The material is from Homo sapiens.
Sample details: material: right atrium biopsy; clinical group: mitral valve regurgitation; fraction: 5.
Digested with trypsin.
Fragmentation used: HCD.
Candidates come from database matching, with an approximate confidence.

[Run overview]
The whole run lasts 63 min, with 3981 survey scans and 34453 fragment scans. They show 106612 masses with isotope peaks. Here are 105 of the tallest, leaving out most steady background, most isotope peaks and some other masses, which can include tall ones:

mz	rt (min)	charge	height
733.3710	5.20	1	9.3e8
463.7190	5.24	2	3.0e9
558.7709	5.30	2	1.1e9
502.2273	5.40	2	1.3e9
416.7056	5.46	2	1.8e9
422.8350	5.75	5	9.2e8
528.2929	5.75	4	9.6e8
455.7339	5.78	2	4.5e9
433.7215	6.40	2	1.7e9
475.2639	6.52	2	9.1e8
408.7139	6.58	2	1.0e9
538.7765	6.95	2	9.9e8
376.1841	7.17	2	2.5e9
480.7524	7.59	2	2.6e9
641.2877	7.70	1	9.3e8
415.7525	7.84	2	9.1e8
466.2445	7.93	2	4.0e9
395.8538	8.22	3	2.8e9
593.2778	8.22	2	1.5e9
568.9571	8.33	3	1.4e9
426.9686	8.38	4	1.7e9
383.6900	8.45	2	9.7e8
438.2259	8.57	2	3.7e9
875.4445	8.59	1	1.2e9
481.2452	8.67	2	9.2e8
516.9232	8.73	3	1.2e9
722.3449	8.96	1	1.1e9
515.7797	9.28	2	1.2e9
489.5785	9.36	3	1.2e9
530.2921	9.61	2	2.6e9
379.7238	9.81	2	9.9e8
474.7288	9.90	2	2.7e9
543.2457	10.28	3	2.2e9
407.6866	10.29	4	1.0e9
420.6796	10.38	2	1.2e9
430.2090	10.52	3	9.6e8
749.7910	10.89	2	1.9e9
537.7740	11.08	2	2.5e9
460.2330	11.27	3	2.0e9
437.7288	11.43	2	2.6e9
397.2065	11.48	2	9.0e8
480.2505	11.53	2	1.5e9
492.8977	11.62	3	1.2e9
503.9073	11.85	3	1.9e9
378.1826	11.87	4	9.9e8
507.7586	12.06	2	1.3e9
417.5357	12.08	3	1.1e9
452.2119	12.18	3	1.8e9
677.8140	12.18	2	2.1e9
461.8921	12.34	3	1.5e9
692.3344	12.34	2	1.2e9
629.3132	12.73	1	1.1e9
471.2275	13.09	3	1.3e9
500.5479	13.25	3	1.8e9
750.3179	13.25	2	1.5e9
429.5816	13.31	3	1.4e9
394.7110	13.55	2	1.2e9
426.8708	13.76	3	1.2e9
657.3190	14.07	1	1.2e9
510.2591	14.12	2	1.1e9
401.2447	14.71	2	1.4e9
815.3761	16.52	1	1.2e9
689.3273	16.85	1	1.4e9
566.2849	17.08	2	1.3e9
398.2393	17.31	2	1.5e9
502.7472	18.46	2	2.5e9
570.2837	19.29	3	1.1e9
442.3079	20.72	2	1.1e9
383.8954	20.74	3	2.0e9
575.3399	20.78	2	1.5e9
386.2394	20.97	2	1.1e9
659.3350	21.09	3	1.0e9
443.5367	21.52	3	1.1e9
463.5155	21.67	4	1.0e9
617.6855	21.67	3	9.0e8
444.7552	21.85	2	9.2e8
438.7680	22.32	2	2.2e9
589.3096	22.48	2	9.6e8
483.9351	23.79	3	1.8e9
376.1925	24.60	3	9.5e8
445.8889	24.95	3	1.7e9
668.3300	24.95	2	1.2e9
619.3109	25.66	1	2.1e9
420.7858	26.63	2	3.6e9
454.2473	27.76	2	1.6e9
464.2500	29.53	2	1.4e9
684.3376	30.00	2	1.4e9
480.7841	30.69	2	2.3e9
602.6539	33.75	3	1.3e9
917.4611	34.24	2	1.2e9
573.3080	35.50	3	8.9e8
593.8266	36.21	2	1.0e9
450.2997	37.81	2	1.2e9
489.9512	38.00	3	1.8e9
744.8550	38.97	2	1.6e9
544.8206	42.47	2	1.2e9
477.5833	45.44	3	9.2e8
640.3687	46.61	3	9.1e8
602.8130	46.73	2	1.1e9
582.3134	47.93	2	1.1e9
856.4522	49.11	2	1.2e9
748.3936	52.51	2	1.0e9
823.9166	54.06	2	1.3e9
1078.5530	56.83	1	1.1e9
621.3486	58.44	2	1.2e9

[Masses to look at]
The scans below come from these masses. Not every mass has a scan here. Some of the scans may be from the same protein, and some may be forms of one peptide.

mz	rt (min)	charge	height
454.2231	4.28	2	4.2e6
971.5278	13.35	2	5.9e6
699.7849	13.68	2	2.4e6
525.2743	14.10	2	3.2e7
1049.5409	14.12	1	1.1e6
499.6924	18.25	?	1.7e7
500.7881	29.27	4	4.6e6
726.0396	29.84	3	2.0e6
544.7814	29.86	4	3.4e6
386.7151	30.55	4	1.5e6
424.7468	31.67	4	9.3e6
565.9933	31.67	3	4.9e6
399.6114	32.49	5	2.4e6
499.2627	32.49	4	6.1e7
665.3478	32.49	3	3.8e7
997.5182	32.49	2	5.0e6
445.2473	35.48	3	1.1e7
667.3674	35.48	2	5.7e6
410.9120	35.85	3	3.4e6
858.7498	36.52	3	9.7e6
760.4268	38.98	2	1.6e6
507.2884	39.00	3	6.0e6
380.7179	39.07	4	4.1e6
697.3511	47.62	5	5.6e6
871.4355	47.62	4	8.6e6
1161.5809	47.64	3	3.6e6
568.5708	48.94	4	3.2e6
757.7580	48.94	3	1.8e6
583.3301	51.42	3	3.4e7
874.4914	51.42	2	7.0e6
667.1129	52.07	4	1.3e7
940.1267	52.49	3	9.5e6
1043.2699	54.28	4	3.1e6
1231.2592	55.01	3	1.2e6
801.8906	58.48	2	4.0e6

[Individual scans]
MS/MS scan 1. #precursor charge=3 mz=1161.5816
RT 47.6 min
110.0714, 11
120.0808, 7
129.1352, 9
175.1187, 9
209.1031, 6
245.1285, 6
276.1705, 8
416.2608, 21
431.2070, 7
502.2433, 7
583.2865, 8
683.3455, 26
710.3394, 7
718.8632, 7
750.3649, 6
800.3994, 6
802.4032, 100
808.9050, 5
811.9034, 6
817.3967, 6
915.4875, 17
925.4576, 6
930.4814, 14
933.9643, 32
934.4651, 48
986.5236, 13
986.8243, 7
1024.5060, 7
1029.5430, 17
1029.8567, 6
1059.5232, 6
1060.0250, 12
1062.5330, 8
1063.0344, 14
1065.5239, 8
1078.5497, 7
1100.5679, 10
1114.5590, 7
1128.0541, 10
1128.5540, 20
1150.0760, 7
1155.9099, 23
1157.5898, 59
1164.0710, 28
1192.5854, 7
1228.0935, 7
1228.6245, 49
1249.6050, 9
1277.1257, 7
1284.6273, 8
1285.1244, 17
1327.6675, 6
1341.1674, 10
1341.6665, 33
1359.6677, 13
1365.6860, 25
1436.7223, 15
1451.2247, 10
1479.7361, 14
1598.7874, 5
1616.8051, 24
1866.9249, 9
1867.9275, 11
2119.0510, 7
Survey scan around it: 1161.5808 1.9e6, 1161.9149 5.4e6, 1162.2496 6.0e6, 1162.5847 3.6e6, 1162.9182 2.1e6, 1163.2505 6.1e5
Fragment ions: y1 +R 175.1187, y3 +QI 416.2608, y7 802.4032, y8 +I 915.4875, y9 +A 986.5236, y10 +N 1100.5679, y12 +AG 1228.6245, y13 +H 1365.6860, y13^2 683.3455, y14 +A 1436.7223, y14^2 718.8632, y15^2 +W 811.9034, y17 +PF 1866.9249, y17^2 933.9643, y20^2 +GTV 1062.5330, y24^2 1277.1257, b5 583.2865, b7 +PH 817.3967, b8 +L 930.4814, b9 +V 1029.5430, b12 +QSD 1359.6677, b15 +GTV 1616.8051, b15^2 808.9050, b19^2 1059.5232, b20^2 +H 1128.0541, b24^2 1284.6273, b25^2 +I 1341.1674, y17-17^2 925.4576, b12-18 1341.6665, b14-18^2 750.3649, b15-18 1598.7874, b15-17^2 800.3994, precursor-17^3 1155.9099, int AH 209.1031, int PF 245.1285, int FK 276.1705, int PFW 431.2070, int PFWA 502.2433, int PFWAHA 710.3394, imm H 110.0714, imm F 120.0808, y17^2 13C 934.4651, b19^2 13C 1060.0250, y20^2 13C 1063.0344, b20^2 13C 1128.5540, b24^2 13C 1285.1244, y17 13C 1867.9275
ID: YSFKGPHLVQSDGTVPFWAHAGNAIPSSDQIR
Assignment confidence: 0.99
Source protein: Protein ERGIC-53 (LMAN1, P49257)

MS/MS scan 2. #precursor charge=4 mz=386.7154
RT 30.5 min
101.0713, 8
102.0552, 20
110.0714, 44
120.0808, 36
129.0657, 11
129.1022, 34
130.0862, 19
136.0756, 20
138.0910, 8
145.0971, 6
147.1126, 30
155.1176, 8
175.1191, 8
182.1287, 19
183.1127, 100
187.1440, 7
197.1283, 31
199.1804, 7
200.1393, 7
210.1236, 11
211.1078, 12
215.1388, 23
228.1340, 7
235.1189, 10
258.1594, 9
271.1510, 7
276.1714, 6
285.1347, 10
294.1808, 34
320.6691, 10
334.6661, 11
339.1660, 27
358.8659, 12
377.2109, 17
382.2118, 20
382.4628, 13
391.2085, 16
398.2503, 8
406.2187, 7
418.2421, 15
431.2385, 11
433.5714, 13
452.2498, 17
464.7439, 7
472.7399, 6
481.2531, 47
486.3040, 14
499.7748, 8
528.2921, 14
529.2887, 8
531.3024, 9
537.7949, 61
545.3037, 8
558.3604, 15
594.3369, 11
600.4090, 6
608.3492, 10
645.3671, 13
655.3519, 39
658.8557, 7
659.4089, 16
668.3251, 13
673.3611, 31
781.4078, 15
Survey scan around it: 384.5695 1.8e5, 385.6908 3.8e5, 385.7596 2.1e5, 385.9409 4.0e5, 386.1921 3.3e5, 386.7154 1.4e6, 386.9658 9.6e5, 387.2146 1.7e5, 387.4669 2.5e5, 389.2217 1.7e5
Fragment ions: y1 +K 147.1126, y2 +F 294.1808, y3 +H 431.2385, y4 +P 528.2921, y7^2 +NRY 481.2531, y8^2 +L 537.7949, y8^3 358.8659, y9^2 +I 594.3369, y10^2 +E 658.8557, b2 +QV 228.1340, y1-18 129.1022, y1-17 130.0862, y2-18 276.1714, y7-17^2 472.7399, b2-18 210.1236, b2-17 211.1078, b3-18 339.1660, b4-18 452.2498, b7-18^2 418.2421, b8-18^2 499.7748, a1 101.0713, a2 200.1393, precursor-18^4 382.2118, int PH 235.1189, int NR 271.1510, int HF 285.1347, imm E 102.0552, imm H 110.0714, imm F 120.0808, imm Y 136.0756, precursor-18^4 13C 382.4628
ID: QVEILNRYPHFK
Assignment confidence: 0.99
Source protein: Epoxide hydrolase 1 (EPHX1, P07099)

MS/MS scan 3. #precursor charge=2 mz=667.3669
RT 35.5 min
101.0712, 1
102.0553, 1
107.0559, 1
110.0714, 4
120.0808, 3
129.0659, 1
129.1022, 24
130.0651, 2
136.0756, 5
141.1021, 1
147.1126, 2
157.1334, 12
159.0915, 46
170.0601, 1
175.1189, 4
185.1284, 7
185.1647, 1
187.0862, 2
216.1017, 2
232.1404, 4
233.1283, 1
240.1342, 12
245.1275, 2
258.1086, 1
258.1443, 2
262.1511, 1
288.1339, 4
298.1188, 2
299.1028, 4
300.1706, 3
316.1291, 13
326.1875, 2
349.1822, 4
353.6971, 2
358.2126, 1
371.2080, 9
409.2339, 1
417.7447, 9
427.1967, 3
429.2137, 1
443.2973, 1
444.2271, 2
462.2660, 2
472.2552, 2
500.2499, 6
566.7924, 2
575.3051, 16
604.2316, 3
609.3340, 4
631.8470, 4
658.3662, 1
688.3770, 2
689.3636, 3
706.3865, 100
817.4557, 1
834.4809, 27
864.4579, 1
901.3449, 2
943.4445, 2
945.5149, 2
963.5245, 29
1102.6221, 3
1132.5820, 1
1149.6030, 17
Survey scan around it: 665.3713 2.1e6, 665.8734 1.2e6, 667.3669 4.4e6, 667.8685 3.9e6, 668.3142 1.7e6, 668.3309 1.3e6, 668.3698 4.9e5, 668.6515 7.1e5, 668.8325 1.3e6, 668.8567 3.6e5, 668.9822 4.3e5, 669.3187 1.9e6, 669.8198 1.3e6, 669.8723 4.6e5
Fragment ions: y1 +R 175.1189, y2 +S 262.1511, y3 +S 349.1822, y4 +I 462.2660, y5 +F 609.3340, y6 +P 706.3865, y6^2 353.6971, y7 +K 834.4809, y7^2 417.7447, y8 +E 963.5245, y9 +W 1149.6030, y9^2 575.3051, y10^2 +L 631.8470, b2 +AL 185.1284, b3 +W 371.2080, b4 +E 500.2499, y6-18 688.3770, y6-17 689.3636, y7-17 817.4557, y7-17^2 409.2339, y8-18 945.5149, y9-17 1132.5820, y9-17^2 566.7924, a2 157.1334, a4 472.2552, precursor-18^2 658.3662, int EK-18 240.1342, int PF 245.1275, int EK 258.1443, int WE-28 288.1339, int WE-18 298.1188, int LW 300.1706, int WE 316.1291, int PFI 358.2126, int LWE 429.2137, imm E 102.0553, imm F 120.0808, imm W 159.0915
ID: ALWEKPFISSR
Assignment confidence: 0.99
Source protein: Kallistatin (SERPINA4, P29622)

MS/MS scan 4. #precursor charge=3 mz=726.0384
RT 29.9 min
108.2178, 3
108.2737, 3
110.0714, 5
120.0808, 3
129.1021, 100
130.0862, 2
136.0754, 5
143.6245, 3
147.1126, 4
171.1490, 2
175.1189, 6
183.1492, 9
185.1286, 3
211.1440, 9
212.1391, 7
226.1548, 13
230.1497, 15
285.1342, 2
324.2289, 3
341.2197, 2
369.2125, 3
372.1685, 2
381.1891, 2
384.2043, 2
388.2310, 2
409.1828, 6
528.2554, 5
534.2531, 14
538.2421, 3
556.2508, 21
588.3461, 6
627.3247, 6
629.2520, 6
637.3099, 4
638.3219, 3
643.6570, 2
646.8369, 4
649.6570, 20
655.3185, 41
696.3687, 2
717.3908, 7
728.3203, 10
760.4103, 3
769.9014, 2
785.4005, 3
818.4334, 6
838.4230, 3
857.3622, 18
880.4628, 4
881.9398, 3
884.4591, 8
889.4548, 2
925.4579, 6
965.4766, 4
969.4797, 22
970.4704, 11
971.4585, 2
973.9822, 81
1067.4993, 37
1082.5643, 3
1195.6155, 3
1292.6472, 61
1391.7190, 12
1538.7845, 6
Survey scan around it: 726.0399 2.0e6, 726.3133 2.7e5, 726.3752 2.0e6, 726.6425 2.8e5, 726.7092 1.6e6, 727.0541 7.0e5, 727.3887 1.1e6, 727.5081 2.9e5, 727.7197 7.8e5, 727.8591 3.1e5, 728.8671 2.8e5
Fragment ions: y1 +R 175.1189, y4 +C[Carbamidomethyl]MY 629.2520, y5 +V 728.3203, y6 +E 857.3622, y8 +PI 1067.4993, y8^2 534.2531, y10 +PK 1292.6472, y11 +V 1391.7190, y12 +F 1538.7845, y12^2 769.9014, y13^2 +H 838.4230, y14^2 +S 881.9398, y15^2 +S 925.4579, y16^2 +P 973.9822, y16^3 649.6570, b2 +TK 230.1497, b6 638.3219, b7 +F 785.4005, b8 +V 884.4591, y16-17^2 965.4766, b2-18 212.1391, int PI-28 183.1492, int PI 211.1440, int KP 226.1548, int HF 285.1342, int SHF 372.1685, int HFV 384.2043, int PSSH 409.1828, int PSSHF 556.2508, int PSSHFV 655.3185, imm H 110.0714, imm F 120.0808, imm Y 136.0754
ID: TKPSSHFVPKPIEVC[Carbamidomethyl]MYR
Assignment confidence: 0.99
Source protein: Fibroblast growth factor 12 (FGF12, P61328)

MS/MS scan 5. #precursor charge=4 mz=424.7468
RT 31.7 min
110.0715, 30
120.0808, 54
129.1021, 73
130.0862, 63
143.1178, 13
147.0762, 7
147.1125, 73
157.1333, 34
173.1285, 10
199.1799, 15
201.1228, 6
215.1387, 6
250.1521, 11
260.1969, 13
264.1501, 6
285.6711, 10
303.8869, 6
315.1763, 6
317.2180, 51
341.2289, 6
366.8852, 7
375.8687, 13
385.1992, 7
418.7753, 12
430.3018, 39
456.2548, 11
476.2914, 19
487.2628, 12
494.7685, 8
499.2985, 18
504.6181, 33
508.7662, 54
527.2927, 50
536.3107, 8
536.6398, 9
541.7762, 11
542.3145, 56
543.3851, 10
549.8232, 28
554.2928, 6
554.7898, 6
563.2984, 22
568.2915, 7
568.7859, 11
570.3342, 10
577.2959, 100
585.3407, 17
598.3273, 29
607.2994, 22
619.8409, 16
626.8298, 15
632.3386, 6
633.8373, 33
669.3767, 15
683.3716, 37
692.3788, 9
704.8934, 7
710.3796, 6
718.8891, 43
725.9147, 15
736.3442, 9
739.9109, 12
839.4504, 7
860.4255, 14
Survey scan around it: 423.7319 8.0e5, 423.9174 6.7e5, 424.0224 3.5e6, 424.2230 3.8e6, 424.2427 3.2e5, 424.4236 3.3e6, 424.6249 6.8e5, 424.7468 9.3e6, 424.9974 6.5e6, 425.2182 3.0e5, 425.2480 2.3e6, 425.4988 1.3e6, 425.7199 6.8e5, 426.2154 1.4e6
Fragment ions: y1 +K 147.1125, y2 +L 260.1969, y3 +G 317.2180, y4 +L 430.3018, y5 +L 543.3851, y7^2 +RH 418.7753, y8^2 +D 476.2914, y9^2 +F 549.8232, y9^3 366.8852, y10^2 +A 585.3407, y13^3 +RGE 504.6181, y14^3 +I 542.3145, b3 +AIR 341.2289, b5 +GE 527.2927, b5^2 264.1501, b6 +A 598.3273, b8 +FD 860.4255, b9^2 +R 508.7662, b10^2 +H 577.2959, b10^3 385.1992, b11^2 +L 633.8373, b13^2 +LG 718.8891, y1-18 129.1021, y1-17 130.0862, b10-18^2 568.2915, b10-17^2 568.7859, b13-17^2 710.3796, a2 157.1333, a5 499.2985, a6 570.3342, int IRGE 456.2548, imm H 110.0715, imm F 120.0808
ID: AIRGEAFDRHLLGLK
Assignment confidence: 0.99
Source protein: Carnitine O-acetyltransferase (CRAT, P43155)

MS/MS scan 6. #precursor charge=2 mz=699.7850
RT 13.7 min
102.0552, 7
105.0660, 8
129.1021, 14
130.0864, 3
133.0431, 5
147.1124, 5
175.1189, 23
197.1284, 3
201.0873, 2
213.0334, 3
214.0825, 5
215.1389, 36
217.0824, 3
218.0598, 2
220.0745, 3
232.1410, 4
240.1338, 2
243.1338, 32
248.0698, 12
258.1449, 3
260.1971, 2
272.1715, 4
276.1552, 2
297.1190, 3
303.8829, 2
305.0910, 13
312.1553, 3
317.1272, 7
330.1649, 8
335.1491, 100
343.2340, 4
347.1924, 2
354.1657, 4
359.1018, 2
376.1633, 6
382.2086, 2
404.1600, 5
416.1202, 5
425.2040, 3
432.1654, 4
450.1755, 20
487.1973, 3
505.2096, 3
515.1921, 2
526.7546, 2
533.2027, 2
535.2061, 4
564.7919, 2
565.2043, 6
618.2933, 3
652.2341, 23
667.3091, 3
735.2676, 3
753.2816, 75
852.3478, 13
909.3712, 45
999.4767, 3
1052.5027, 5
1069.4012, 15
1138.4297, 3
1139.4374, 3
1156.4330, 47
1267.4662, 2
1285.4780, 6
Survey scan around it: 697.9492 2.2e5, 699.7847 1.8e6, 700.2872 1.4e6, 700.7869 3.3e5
Fragment ions: y1 +R 175.1189, y2 +C[Carbamidomethyl] 335.1491, y3 +N[Deamidated] 450.1755, y4 +D 565.2043, y5 +S 652.2341, y6 +T 753.2816, y7 +V 852.3478, y8 +G 909.3712, y9 +C[Carbamidomethyl] 1069.4012, y9^2 535.2061, y10 +S 1156.4330, y11 +E 1285.4780, b2 +LE 243.1338, b3 +S 330.1649, y3-18 432.1654, y6-18 735.2676, y10-18 1138.4297, y11-18 1267.4662, b3-18 312.1553, a2 215.1389, int ES 217.0824, int C[Carbamidomethyl]G 218.0598, int SC[Carbamidomethyl]-28 220.0745, int GVT-18 240.1338, int SC[Carbamidomethyl] 248.0698, int GVT 258.1449, int SC[Carbamidomethyl]G 305.0910, int C[Carbamidomethyl]GV 317.1272, int SC[Carbamidomethyl]GV 404.1600, imm E 102.0552, imm C(cam) 133.0431, y10-18 13C 1139.4374
ID: LESC[Carbamidomethyl]GVTSDN[Deamidated]C[Carbamidomethyl]R
Assignment confidence: 0.99
Source protein: Ribonuclease inhibitor (RNH1, P13489)

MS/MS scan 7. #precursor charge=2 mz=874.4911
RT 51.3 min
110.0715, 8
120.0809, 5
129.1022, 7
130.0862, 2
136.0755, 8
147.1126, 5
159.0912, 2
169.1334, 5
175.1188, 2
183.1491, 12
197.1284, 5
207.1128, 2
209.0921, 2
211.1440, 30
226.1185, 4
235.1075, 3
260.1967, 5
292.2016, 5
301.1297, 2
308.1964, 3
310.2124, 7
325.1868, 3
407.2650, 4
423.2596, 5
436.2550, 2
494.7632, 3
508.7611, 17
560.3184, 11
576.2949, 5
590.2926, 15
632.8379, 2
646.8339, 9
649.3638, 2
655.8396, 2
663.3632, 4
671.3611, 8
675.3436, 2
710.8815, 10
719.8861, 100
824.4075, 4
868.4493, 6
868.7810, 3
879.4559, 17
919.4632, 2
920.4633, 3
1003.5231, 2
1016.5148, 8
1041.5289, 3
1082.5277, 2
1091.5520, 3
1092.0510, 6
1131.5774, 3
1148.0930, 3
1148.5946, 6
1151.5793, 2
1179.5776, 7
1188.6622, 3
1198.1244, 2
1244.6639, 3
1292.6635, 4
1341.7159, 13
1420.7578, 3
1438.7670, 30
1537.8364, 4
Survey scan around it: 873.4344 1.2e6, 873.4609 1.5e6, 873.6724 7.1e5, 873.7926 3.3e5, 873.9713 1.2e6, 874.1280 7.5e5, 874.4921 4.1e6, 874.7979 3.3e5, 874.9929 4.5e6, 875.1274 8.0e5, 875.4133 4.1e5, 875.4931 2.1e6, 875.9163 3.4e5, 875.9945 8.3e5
Fragment ions: y1 +K 147.1126, y2 +L 260.1967, y3 +Y 423.2596, y4 +H 560.3184, y5 +D 675.3436, y8 +QSL 1003.5231, y9 +Q 1131.5774, y10 +L 1244.6639, y11 +P 1341.7159, y11^2 671.3611, y12 +P 1438.7670, y12^2 719.8861, y13 +V 1537.8364, b2 +LP 211.1440, b3 +V 310.2124, b4 +P 407.2650, b11 1188.6622, b12^2 +H 663.3632, y1-18 129.1022, y1-17 130.0862, y12-18 1420.7578, y12-18^2 710.8815, b3-18 292.2016, a2 183.1491, int PV-28 169.1334, int PV 197.1284, int HY 301.1297, int PPL 308.1964, int PPLQ 436.2550, imm H 110.0715, imm Y 136.0755
ID: LPVPPLQQSLDHYLK
Assignment confidence: 0.99
Source protein: Carnitine O-acetyltransferase (CRAT, P43155)

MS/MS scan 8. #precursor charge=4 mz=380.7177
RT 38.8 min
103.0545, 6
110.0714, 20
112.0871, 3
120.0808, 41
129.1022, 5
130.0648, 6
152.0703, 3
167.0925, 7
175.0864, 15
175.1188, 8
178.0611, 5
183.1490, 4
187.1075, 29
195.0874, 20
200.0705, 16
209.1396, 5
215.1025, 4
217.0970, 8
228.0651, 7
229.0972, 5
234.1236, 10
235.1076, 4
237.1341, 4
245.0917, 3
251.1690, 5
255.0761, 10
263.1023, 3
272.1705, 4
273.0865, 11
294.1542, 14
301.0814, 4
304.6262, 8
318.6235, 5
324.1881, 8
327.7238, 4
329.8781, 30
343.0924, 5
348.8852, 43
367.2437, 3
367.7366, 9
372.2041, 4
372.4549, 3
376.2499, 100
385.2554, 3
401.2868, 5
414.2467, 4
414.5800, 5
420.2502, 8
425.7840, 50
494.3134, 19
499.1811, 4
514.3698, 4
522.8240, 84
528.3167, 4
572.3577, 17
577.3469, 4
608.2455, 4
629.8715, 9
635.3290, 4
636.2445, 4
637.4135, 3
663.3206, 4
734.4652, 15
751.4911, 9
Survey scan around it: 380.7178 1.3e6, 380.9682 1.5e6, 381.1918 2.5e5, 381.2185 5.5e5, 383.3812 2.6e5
Fragment ions: y1 +R 175.1188, y2 +P 272.1705, y3 +L 385.2554, y5^2 +IR 327.7238, y6 +P 751.4911, y6^2 376.2499, y6^3 251.1690, y7^2 +V 425.7840, y8^2 +H 494.3134, y8^3 329.8781, y9^2 +G 522.8240, y9^3 348.8852, y10^2 +V 572.3577, y11^2 +D 629.8715, y11^3 420.2502, y3-18 367.2437, y5-17 637.4135, y6-17 734.4652, y6-17^2 367.7366, b2-17 245.0917, a2 234.1236, int GH-28 167.0925, int DV-28 187.1075, int GH 195.0874, int HV-28 209.1396, int DV 215.1025, int FD-28 235.1076, int HV 237.1341, int FD 263.1023, int VGH 294.1542, imm H 110.0714, imm R-17 112.0871, imm F 120.0808
ID: NFDVGHVPIRLPR
Assignment confidence: 0.99
Source protein: Methionine aminopeptidase 2 (METAP2, P50579)

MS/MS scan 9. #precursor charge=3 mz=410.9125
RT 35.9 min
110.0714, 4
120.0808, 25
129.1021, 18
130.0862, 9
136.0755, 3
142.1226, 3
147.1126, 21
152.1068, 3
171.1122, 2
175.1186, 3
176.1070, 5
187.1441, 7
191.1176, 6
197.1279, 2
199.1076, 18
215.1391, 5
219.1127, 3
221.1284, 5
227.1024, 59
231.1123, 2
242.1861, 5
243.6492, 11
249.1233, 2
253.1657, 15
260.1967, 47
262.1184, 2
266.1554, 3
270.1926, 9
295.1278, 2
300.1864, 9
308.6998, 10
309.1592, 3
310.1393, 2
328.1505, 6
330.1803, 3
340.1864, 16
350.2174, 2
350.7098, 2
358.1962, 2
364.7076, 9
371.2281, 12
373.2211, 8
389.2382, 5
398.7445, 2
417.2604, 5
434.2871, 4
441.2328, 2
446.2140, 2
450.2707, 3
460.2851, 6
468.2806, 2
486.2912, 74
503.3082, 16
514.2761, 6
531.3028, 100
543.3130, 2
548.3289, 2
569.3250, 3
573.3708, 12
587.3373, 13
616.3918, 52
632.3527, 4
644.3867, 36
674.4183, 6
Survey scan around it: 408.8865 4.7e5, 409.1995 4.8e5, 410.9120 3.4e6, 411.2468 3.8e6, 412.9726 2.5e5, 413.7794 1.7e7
Fragment ions: y1 +K 147.1126, y2 +I 260.1967, y3 +E 389.2382, y4 +P 486.2912, y4^2 243.6492, y5 +T 587.3373, b2 +LR 270.1926, b3 +F 417.2604, b4 +N 531.3028, b4^2 266.1554, b5 +I 644.3867, b6^2 +T 373.2211, y1-18 129.1021, y1-17 130.0862, y2-18 242.1861, y3-18 371.2281, y4-18 468.2806, y5-18 569.3250, b2-17 253.1657, b4-17 514.2761, b6-17^2 364.7076, a4 503.3082, a5 616.3918, int TP-28 171.1122, int IT-28 187.1441, int IT-18 197.1279, int TP 199.1076, int IT 215.1391, int PE 227.1024, int FN 262.1184, int TPE-18 310.1393, int TPE 328.1505, int PEI 340.1864, int ITPE 441.2328, imm F 120.0808
ID: LRFNITPEIK
Assignment confidence: 0.99
Source protein: Carnitine O-acetyltransferase (CRAT, P43155)

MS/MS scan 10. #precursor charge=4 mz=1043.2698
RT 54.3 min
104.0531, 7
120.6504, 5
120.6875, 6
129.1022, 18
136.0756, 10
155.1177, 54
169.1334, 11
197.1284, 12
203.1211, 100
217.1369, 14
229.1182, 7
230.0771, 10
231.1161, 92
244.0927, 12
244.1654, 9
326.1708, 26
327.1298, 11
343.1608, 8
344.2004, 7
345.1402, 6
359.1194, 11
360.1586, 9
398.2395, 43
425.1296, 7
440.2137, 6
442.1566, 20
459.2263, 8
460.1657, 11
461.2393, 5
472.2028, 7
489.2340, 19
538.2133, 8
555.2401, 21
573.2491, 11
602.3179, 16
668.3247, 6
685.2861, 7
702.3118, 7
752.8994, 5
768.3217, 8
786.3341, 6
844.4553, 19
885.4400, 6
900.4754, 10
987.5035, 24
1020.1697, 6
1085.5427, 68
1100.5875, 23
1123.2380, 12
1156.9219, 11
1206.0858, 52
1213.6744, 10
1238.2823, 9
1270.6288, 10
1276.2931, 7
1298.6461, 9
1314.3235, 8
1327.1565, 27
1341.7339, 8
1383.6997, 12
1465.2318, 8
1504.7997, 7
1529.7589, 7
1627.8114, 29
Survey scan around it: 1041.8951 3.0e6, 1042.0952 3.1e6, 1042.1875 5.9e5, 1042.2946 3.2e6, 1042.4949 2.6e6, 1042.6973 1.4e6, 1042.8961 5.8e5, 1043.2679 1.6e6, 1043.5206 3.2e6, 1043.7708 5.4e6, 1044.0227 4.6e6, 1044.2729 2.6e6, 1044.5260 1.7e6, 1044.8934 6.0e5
Fragment ions: y2 +PK 244.1654, y4 +PG 398.2395, y8 900.4754, y9 +S 987.5035, y10 +L 1100.5875, y11 +I 1213.6744, y12 +Q 1341.7339, y13 +Y 1504.7997, y13^2 752.8994, y20^2 1206.0858, y22^2 +GK 1298.6461, y23^2 +G 1327.1565, y24^2 +L 1383.6997, y25^2 +Y 1465.2318, y26^2 +E 1529.7589, y26^3 1020.1697, y28^2 +PV 1627.8114, y28^3 1085.5427, y29^3 +L 1123.2380, y30^3 +T 1156.9219, y33^3 +DNE 1276.2931, b2 +VM 231.1161, b3 +I 344.2004, b4 +D 459.2263, b6 +NE 702.3118, y1-18 129.1022, b6-17 685.2861, b7-17 786.3341, a2 203.1211, int PV-28 169.1334, int PV 197.1284, int ID 229.1182, int DN 230.0771, int NE 244.0927, int PVE 326.1708, int NET-18 327.1298, int IDN 343.1608, int NET 345.1402, int DNE 359.1194, int MID 360.1586, int DNET 460.1657, int IDNE 472.2028, int PVEY 489.2340, int PVEYL 602.3179, imm M 104.0531, imm Y 136.0756
ID: VMIDNETLPVEYLGGKPLC[Carbamidomethyl]MNQYYQILSSC[Carbamidomethyl]RVPGPK
Assignment confidence: 0.99
Source protein: Carnitine O-acetyltransferase (CRAT, P43155)

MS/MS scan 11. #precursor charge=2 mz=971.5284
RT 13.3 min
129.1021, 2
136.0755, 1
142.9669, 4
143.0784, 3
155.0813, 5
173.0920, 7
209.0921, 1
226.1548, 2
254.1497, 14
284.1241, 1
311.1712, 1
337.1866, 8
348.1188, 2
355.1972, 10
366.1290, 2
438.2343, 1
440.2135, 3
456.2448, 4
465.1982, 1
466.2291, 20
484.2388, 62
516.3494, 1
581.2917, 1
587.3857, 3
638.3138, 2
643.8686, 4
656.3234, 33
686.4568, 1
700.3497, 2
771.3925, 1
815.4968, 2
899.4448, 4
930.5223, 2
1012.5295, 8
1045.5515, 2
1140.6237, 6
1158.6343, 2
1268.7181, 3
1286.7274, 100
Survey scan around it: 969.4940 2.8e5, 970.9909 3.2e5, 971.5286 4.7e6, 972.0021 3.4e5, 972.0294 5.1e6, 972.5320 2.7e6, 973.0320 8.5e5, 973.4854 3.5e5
Fragment ions: no ion series assigned
ID: not identified

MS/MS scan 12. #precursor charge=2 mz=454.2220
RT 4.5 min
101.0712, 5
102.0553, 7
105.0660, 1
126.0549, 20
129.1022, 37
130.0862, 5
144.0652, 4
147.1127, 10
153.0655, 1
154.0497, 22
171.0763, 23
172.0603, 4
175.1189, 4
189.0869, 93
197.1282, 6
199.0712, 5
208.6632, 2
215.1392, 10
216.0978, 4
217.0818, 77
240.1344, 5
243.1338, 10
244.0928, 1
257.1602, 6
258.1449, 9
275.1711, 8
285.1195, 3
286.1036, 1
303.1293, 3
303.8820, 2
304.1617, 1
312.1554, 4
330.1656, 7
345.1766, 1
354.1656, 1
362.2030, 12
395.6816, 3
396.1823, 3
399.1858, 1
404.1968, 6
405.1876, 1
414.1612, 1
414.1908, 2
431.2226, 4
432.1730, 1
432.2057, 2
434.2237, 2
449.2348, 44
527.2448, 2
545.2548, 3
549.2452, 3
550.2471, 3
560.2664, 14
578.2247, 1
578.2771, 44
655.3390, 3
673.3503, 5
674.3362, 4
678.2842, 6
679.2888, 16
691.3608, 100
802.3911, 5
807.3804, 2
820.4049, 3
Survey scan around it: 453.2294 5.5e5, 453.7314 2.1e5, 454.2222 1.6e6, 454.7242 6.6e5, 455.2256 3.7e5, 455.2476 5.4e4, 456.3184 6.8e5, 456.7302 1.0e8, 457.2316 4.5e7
Fragment ions: y1 +R 175.1189, y3 +HH 449.2348, y4 +E 578.2771, y5 +I 691.3608, y6 +E 820.4049, b2 +SE 217.0818, b3 +I 330.1656, y3-18 431.2226, y3-17 432.2057, y4-18 560.2664, y5-18 673.3503, y5-17 674.3362, y6-18 802.3911, b2-18 199.0712, b3-18 312.1554, a2 189.0869, int EI-28 215.1392, int EI 243.1338, imm E 102.0553
ID: SEIEHHR
Assignment confidence: 0.98
Source protein: UPF0606 protein KIAA1549 (KIAA1549, Q9HCM3)

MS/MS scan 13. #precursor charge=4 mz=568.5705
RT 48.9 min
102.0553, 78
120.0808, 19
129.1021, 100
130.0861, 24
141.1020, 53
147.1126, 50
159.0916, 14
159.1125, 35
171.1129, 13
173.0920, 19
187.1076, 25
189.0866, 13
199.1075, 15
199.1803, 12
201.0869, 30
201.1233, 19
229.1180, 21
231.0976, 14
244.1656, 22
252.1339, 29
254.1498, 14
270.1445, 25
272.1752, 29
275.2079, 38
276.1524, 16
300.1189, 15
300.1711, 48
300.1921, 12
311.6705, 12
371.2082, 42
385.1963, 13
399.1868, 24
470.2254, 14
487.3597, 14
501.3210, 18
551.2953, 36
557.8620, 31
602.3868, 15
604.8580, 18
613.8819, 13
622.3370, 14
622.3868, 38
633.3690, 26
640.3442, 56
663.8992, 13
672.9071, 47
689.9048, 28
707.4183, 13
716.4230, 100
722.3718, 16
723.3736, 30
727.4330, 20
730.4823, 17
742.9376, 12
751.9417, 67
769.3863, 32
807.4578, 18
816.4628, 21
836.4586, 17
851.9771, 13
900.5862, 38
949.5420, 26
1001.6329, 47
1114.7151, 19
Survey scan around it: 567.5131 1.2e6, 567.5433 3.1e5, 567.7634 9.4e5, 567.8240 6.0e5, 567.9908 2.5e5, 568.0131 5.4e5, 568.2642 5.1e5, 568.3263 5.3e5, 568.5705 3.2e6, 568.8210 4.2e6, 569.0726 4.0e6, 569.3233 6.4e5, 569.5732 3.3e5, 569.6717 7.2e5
Fragment ions: y1 +K 147.1126, y2 +K 275.2079, y4 +VI 487.3597, y5 +D 602.3868, y6 +K 730.4823, y6^3 244.1656, y8 +GL 900.5862, y9 +T 1001.6329, y9^2 501.3210, y10 +L 1114.7151, y10^2 557.8620, y11^2 +E 622.3868, y12^2 +T 672.9071, y13^2 +S 716.4230, y14^2 +A 751.9417, y15^2 +E 816.4628, y16^2 +A 851.9771, b2 +IW 300.1711, b3 +A 371.2082, b6 +PTA 640.3442, b7 +E 769.3863, y1-18 129.1021, y1-17 130.0861, y12-18^2 663.8992, y13-18^2 707.4183, y14-18^2 742.9376, y15-18^2 807.4578, b5-18 551.2953, b6-18 622.3370, a2 272.1752, int GL 171.1129, int TA 173.0920, int ST 189.0866, int PT 199.1075, int AE 201.0869, int TE 231.0976, int APT-18 252.1339, int APT 270.1445, int PTAE 399.1868, int PTAEA 470.2254, imm E 102.0553, imm W 159.0916
ID: IWAPTAEASTELTGLKDVIKK
Assignment confidence: 0.99
Source protein: DDB1- and CUL4-associated factor 8 (DCAF8, Q5TAQ9)

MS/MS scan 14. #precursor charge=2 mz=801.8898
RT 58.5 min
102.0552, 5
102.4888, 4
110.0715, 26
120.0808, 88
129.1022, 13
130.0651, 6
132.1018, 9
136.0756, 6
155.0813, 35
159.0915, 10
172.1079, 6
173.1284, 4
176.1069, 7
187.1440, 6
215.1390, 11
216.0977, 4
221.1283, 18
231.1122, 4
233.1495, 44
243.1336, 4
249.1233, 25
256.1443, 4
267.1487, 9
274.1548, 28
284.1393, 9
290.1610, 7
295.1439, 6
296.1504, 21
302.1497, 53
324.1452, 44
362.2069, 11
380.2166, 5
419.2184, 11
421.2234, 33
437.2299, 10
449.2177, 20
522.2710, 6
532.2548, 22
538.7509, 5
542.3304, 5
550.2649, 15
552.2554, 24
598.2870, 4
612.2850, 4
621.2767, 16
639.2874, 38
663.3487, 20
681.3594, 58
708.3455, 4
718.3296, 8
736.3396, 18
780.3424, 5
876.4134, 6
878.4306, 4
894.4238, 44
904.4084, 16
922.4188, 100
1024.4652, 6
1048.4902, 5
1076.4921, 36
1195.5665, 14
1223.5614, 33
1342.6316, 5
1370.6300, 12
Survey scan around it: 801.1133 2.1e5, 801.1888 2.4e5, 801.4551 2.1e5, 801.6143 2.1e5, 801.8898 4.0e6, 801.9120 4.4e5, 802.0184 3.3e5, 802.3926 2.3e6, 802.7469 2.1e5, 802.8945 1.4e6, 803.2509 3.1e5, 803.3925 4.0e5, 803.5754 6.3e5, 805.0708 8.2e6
Fragment ions: y1 +L 132.1018, y2 +T 233.1495, y3 +F 380.2166, y6 +PGF 681.3594, b2 +HW 324.1452, b3 +L 437.2299, b4 +D 552.2554, b5 +S 639.2874, b6 +P 736.3396, b7 +W 922.4188, b9 +PG 1076.4921, b9^2 538.7509, b10 +F 1223.5614, b10^2 612.2850, b11 +F 1370.6300, y2-18 215.1390, y3-18 362.2069, y6-18 663.3487, b3-18 419.2184, b5-18 621.2767, b6-18 718.3296, b7-18 904.4084, a2 296.1504, a6 708.3455, a7 894.4238, a10 1195.5665, a11 1342.6316, int PG 155.0813, int FT-28 221.1283, int FT-18 231.1122, int FT 249.1233, int PW-28 256.1443, int FF-28 267.1487, int PW 284.1393, int FF 295.1439, int PGF 302.1497, int PGFF 449.2177, int PGFFT 550.2649, imm H 110.0715, imm F 120.0808, imm W 159.0915
ID: HWLDSPWPGFFTL
Assignment confidence: 0.99
Source protein: 2-oxoglutarate dehydrogenase complex component E1 (OGDH, Q02218)

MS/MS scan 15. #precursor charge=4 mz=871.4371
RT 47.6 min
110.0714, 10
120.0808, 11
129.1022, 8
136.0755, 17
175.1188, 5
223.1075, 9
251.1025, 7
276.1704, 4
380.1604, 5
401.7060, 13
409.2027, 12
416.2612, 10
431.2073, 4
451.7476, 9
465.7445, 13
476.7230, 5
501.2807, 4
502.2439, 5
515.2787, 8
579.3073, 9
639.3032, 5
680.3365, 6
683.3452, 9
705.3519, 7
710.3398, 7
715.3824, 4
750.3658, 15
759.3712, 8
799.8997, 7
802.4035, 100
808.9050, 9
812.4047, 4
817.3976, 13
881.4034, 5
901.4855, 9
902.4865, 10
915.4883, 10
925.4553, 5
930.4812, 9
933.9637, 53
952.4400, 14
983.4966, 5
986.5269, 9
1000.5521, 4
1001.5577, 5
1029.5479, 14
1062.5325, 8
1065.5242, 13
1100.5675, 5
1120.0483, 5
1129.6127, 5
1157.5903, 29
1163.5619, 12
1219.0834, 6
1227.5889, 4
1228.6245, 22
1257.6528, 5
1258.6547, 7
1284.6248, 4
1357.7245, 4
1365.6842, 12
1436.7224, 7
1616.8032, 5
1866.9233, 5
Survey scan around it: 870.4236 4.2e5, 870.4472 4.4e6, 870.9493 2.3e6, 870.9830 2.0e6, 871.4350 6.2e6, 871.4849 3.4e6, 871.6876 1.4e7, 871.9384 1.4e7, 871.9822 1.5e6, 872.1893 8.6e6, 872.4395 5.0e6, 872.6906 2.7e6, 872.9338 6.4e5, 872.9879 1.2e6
Same neutral mass as scan 1, in a different charge state and at about the same time. Shared peaks include that scan's y10, y12, y13, y13^2, y14, y17, y17^2 and y20^2.
Fragment ions: y1 +R 175.1188, y3 +QI 416.2612, y6 +SSD 705.3519, y7 +P 802.4035, y7^2 401.7060, y8 +I 915.4883, y9 +A 986.5269, y10 +N 1100.5675, y12 +AG 1228.6245, y13 +H 1365.6842, y13^2 683.3452, y14 +A 1436.7224, y17 +PFW 1866.9233, y17^2 933.9637, y18^2 +V 983.4966, y20^2 +GT 1062.5325, y21^2 +D 1120.0483, y23^2 +QS 1227.5889, b2 +YS 251.1025, b6 680.3365, b7 +H 817.3976, b7^2 409.2027, b8 +L 930.4812, b8^2 465.7445, b9 +V 1029.5479, b9^2 515.2787, b10^2 +Q 579.3073, b14^2 759.3712, b15 +V 1616.8032, b15^2 808.9050, b21^2 1163.5619, b24^2 +GNA 1284.6248, y17-17^2 925.4553, y23-17^2 1219.0834, b3-18 380.1604, b14-18^2 750.3658, b15-18^2 799.8997, a2 223.1075, a8 902.4865, a9 1001.5577, int FK 276.1704, int PFW 431.2073, int PFWA 502.2439, int PFWAH 639.3032, int PFWAHA 710.3398, imm H 110.0714, imm F 120.0808, imm Y 136.0755
ID: YSFKGPHLVQSDGTVPFWAHAGNAIPSSDQIR
Assignment confidence: 0.99
Source protein: Protein ERGIC-53 (LMAN1, P49257)

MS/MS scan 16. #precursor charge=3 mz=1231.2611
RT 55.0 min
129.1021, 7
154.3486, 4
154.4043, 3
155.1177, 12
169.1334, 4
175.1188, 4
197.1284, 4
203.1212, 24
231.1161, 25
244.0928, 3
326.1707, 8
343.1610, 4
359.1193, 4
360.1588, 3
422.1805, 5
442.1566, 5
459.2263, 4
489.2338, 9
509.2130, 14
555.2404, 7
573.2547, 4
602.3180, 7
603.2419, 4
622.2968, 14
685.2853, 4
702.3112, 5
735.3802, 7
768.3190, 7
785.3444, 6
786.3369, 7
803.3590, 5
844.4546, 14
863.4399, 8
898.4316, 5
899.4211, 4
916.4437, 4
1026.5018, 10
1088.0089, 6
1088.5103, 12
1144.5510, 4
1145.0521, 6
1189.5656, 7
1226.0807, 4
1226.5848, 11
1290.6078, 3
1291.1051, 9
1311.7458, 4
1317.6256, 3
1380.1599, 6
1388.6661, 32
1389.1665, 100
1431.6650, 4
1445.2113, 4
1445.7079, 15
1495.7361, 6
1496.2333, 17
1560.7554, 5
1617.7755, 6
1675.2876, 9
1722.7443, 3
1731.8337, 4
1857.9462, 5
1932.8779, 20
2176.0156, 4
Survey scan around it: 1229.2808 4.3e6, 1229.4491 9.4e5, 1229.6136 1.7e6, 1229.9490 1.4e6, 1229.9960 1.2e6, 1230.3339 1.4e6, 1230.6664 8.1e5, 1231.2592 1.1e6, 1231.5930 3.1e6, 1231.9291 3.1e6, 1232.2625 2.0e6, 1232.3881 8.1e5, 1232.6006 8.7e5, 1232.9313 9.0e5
Compared with scan 10, this peptide measures about 478.29 Da lighter. The peaks in common include that scan's b2, b4 and b6. Moved by the same mass: scan 10's y8 to 422.1805 (y3 here), y9 to 509.2130 (y4 here), y10 to 622.2968 (y5 here), y11 to 735.3802 (y6 here), y12 to 863.4399 (y7 here).
Fragment ions: y1 +R 175.1188, y3 +SC[Carbamidomethyl] 422.1805, y4 +S 509.2130, y5 +L 622.2968, y6 +I 735.3802, y7 +Q 863.4399, y8 +Y 1026.5018, y9 +Y 1189.5656, y10 +Q 1317.6256, y11 +N 1431.6650, y13 +C[Carbamidomethyl]M 1722.7443, y15 +PL 1932.8779, y18^2 +GGK 1088.0089, y19^2 +L 1144.5510, y20^2 +Y 1226.0807, y21^2 +E 1290.6078, y23^2 +PV 1388.6661, y24^2 +L 1445.2113, y25^2 +T 1495.7361, b2 +VM 231.1161, b4 +ID 459.2263, b6 +NE 702.3112, b7 +T 803.3590, b8 +L 916.4437, y23-17^2 1380.1599, b6-17 685.2853, b7-18 785.3444, b7-17 786.3369, b8-18 898.4316, b8-17 899.4211, a2 203.1212, int PV-28 169.1334, int PV 197.1284, int NE 244.0928, int PVE 326.1707, int IDN 343.1610, int DNE 359.1193, int MID 360.1588, int PVEY 489.2338, int PVEYL 602.3180, y18^2 13C 1088.5103, y19^2 13C 1145.0521, y20^2 13C 1226.5848, y21^2 13C 1291.1051, y23^2 13C 1389.1665, y24^2 13C 1445.7079, y25^2 13C 1496.2333
ID: VMIDNETLPVEYLGGKPLC[Carbamidomethyl]MNQYYQILSSC[Carbamidomethyl]R
Assignment confidence: 0.99
Source protein: Carnitine O-acetyltransferase (CRAT, P43155)

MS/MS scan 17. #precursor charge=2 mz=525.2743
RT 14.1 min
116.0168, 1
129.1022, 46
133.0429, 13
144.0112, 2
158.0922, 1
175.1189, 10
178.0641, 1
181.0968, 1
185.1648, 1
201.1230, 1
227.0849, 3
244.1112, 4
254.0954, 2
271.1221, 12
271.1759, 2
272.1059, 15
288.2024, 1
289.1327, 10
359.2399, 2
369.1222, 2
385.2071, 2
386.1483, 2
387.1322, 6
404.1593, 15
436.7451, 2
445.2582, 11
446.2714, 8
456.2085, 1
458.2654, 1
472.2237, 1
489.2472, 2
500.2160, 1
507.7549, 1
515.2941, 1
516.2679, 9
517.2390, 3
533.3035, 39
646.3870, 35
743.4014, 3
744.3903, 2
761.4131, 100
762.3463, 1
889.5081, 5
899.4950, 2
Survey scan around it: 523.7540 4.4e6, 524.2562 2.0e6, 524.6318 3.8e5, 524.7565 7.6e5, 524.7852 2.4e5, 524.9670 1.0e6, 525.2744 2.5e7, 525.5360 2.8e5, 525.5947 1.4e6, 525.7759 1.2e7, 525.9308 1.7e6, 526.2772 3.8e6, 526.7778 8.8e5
Fragment ions: y1 +R 175.1189, y2 +L 288.2024, y3 +A 359.2399, y4 +S 446.2714, y5 +S 533.3035, y6 +I 646.3870, y7 +D 761.4131, y8 +K 889.5081, y8^2 445.2582, b2 +C[Carbamidomethyl]K 289.1327, b3 +D 404.1593, b4 +I 517.2390, b7 +SSA 762.3463, y1-17 158.0922, y2-17 271.1759, y5-18 515.2941, y7-18 743.4014, y7-17 744.3903, y8-17^2 436.7451, b2-18 271.1221, b2-17 272.1059, b3-18 386.1483, b3-17 387.1322, b4-17 500.2160, a1 133.0429, a4 489.2472, precursor-18^2 516.2679, int IS 201.1230
ID: C[Carbamidomethyl]KDISSALR
Assignment confidence: 0.99
Source protein: Ribonuclease inhibitor (RNH1, P13489)

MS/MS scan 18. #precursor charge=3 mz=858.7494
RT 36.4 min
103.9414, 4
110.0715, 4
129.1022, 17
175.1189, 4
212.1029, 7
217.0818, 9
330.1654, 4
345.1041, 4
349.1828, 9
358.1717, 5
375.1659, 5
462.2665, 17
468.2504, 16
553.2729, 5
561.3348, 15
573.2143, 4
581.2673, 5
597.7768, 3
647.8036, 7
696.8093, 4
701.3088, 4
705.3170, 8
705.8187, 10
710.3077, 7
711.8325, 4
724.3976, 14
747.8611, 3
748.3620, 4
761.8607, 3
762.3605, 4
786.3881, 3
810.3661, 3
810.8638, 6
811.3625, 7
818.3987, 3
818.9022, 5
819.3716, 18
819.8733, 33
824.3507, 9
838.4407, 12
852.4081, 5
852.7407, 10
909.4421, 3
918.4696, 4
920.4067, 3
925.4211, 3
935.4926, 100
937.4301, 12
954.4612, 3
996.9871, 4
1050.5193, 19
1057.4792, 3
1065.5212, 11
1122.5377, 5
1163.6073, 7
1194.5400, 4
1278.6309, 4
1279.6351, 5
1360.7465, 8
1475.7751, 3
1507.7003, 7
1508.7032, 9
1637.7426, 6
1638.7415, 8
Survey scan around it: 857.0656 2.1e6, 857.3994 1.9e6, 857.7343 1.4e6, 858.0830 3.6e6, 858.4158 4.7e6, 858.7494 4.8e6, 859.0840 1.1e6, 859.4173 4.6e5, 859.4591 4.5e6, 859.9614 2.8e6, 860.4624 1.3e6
Fragment ions: no ion series assigned
ID: not identified

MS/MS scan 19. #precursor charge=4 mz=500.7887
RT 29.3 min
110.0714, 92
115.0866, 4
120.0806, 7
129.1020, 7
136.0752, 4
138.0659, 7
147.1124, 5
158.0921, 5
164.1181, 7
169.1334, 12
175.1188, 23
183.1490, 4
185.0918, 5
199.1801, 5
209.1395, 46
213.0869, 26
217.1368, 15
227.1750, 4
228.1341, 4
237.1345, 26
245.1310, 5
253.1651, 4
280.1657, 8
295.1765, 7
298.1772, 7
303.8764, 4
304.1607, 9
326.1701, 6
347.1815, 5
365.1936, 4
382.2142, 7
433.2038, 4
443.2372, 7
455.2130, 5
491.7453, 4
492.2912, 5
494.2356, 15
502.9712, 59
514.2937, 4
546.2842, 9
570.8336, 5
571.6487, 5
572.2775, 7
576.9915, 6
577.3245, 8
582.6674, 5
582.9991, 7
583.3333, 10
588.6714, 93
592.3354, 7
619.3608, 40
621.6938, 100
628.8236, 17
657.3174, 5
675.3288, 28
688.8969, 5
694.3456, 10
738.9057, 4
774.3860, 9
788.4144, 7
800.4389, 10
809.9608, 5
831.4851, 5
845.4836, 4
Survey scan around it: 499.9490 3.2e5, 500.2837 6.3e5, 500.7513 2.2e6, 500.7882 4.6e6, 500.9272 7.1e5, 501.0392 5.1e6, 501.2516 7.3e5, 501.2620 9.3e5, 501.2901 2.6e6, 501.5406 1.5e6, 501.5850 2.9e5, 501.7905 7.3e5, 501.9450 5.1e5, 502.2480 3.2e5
Fragment ions: y1 +R 175.1188, y4 +GFL 492.2912, y5^2 +P 295.1765, y7 +PN 800.4389, y9^2 +AR 514.2937, y10^2 +I 570.8336, y11^2 +P 619.3608, y13^3 +LR 502.9712, y15^3 +QE 588.6714, y16^3 +V 621.6938, b2 +HV 237.1345, b3 +Q 365.1936, b4 +E 494.2356, b5^2 +L 304.1607, b6^2 +R 382.2142, b15^3 571.6487, y1-17 158.0921, y12-17^2 688.8969, y14-17^2 809.9608, b3-18 347.1815, b10-17^2 592.3354, a2 209.1395, int VQ 228.1341, imm H 110.0714, imm F 120.0806
ID: HVQELRPIARPNPGFLR
Assignment confidence: 0.99
Source protein: Protein phosphatase Slingshot homolog 3 (SSH3, Q8TE77)

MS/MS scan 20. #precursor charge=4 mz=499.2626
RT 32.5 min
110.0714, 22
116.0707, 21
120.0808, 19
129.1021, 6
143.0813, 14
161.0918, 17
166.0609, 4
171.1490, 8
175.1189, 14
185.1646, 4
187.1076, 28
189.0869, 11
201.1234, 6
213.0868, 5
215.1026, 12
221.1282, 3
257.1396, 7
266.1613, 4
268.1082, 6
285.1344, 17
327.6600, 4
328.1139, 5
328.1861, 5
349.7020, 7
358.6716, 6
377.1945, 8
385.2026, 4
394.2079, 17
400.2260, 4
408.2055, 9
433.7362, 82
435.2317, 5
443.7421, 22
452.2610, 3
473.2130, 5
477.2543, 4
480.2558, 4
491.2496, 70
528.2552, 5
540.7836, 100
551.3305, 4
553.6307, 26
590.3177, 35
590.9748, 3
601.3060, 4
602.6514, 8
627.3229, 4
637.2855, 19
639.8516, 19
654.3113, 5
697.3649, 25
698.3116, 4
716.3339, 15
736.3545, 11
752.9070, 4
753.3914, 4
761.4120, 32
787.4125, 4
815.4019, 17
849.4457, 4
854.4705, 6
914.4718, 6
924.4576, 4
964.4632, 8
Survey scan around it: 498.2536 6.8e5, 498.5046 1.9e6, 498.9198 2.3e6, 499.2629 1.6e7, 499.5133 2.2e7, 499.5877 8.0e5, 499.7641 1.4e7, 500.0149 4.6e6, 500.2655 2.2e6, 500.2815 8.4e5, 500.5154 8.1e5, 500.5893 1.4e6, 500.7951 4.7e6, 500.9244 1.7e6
Fragment ions: y1 +R 175.1189, y4 +C[Carbamidomethyl]YR 654.3113, y4^2 327.6600, y5^2 +V 377.1945, y6^2 +L 433.7362, y7^2 +D 491.2496, y8^2 +V 540.7836, y9^2 +V 590.3177, y10^2 +V 639.8516, y11^2 +D 697.3649, y12^2 +K 761.4120, y13^3 +H 553.6307, y14^3 +F 602.6514, b2 +ST 189.0869, b4 +FH 473.2130, b5 +K 601.3060, b6 +D 716.3339, b6^2 358.6716, b7 +V 815.4019, b7^2 408.2055, b8 +V 914.4718, y3-17 477.2543, y4-17 637.2855, y5-17 736.3545, y6-17 849.4457, y7-17 964.4632, a2 161.0918, a7 787.4125, int DV-28 187.1076, int DV 215.1026, int FH-28 257.1396, int HK 266.1613, int FH 285.1344, int VDL 328.1861, int HKDV 480.2558, int FHKD 528.2552, imm H 110.0714, imm F 120.0808
ID: STFHKDVVVDLVC[Carbamidomethyl]YRR
Assignment confidence: 0.99
Source protein: 2-oxoglutarate dehydrogenase complex component E1 (OGDH, Q02218)

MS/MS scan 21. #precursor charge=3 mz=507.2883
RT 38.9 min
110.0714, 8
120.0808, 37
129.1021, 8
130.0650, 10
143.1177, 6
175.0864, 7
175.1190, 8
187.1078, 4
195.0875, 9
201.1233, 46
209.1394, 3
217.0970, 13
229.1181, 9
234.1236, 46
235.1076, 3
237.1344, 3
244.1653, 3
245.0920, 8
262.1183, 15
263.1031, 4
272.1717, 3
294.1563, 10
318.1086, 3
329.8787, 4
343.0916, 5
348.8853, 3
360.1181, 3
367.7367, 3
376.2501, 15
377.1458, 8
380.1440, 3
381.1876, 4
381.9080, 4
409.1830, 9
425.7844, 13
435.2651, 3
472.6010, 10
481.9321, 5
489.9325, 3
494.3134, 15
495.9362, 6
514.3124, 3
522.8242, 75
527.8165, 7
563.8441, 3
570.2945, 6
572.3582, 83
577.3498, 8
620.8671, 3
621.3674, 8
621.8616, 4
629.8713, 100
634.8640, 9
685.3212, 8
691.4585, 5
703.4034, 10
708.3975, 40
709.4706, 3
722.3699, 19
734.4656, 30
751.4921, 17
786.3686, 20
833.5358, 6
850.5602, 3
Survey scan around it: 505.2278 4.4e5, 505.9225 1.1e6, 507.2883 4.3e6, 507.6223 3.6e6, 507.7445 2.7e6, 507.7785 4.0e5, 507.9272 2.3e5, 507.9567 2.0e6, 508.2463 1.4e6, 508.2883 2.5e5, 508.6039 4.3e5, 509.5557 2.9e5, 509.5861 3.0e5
The same neutral mass as scan 8, at another charge and at about the same time. Recurring here: that scan's y2, y6, y6^2, y7^2, y8^2, y9^2, y10^2 and y11^2.
Fragment ions: y1 +R 175.1190, y2 +P 272.1717, y6 751.4921, y6^2 376.2501, y7 +V 850.5602, y7^2 425.7844, y8^2 +H 494.3134, y9^2 +G 522.8242, y10^2 +V 572.3582, y10^3 381.9080, y11^2 +D 629.8713, y12^2 +F 703.4034, b2 +NF 262.1183, b3 +D 377.1458, y6-17 734.4656, y6-17^2 367.7367, y7-17 833.5358, y9-17^2 514.3124, y10-17^2 563.8441, y11-18^2 620.8671, b2-17 245.0920, b3-17 360.1181, a2 234.1236, int GH 195.0875, int HV-28 209.1394, int FD-28 235.1076, int HV 237.1344, int FD 263.1031, int VGH 294.1563, int DVGH 409.1830, imm H 110.0714, imm F 120.0808
ID: NFDVGHVPIRLPR
Assignment confidence: 0.99
Source protein: Methionine aminopeptidase 2 (METAP2, P50579)

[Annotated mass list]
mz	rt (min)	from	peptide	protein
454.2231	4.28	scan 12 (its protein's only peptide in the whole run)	SEIEHHR	KIAA1549 (rests on one peptide)
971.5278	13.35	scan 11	unassigned	-
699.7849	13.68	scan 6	LESC[Carbamidomethyl]GVTSDN[Deamidated]C[Carbamidomethyl]R	RNH1
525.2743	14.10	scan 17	C[Carbamidomethyl]KDISSALR	RNH1
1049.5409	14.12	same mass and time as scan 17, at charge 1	C[Carbamidomethyl]KDISSALR	RNH1
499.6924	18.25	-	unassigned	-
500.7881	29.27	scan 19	HVQELRPIARPNPGFLR	SSH3
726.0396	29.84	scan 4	TKPSSHFVPKPIEVC[Carbamidomethyl]MYR	FGF12
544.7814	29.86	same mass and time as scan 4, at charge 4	TKPSSHFVPKPIEVC[Carbamidomethyl]MYR	FGF12
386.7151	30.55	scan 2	QVEILNRYPHFK	EPHX1
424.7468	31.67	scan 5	AIRGEAFDRHLLGLK	CRAT
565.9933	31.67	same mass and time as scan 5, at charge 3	AIRGEAFDRHLLGLK	CRAT
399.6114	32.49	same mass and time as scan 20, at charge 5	STFHKDVVVDLVC[Carbamidomethyl]YRR	OGDH
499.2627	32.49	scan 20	STFHKDVVVDLVC[Carbamidomethyl]YRR	OGDH
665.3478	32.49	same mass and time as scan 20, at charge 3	STFHKDVVVDLVC[Carbamidomethyl]YRR	OGDH
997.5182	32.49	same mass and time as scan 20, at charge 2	STFHKDVVVDLVC[Carbamidomethyl]YRR	OGDH
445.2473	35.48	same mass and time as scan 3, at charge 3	ALWEKPFISSR	SERPINA4
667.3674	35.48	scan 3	ALWEKPFISSR	SERPINA4
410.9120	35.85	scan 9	LRFNITPEIK	CRAT
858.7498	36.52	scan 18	unassigned	-
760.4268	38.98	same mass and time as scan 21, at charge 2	NFDVGHVPIRLPR	METAP2
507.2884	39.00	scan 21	NFDVGHVPIRLPR	METAP2
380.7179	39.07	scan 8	NFDVGHVPIRLPR	METAP2
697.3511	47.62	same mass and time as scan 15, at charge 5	YSFKGPHLVQSDGTVPFWAHAGNAIPSSDQIR	LMAN1
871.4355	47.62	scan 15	YSFKGPHLVQSDGTVPFWAHAGNAIPSSDQIR	LMAN1
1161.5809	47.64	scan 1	YSFKGPHLVQSDGTVPFWAHAGNAIPSSDQIR	LMAN1
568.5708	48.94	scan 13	IWAPTAEASTELTGLKDVIKK	DCAF8
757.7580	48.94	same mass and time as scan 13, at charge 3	IWAPTAEASTELTGLKDVIKK	DCAF8
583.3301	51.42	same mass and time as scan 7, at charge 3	LPVPPLQQSLDHYLK	CRAT
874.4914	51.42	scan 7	LPVPPLQQSLDHYLK	CRAT
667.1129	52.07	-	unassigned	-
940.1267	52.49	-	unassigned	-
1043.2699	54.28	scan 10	VMIDNETLPVEYLGGKPLC[Carbamidomethyl]MNQYYQILSSC[Carbamidomethyl]RVPGPK	CRAT
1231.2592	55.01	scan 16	VMIDNETLPVEYLGGKPLC[Carbamidomethyl]MNQYYQILSSC[Carbamidomethyl]R	CRAT
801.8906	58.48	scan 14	HWLDSPWPGFFTL	OGDH

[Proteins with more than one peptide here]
- Scans 5, 7, 9, 10 and 16: 5 peptides of Carnitine O-acetyltransferase (CRAT, P43155). These scans cover residues 38-52, 151-186, 381-390 and 510-524 of its 626 residues.
- Scans 6 and 17: 2 peptides of Ribonuclease inhibitor (RNH1, P13489). These scans cover residues 45-53 and 206-217 of its 461 residues.
- Scans 14 and 20: 2 peptides of 2-oxoglutarate dehydrogenase complex component E1 (OGDH, Q02218). These scans cover residues 495-510 and 583-595 of its 1023 residues.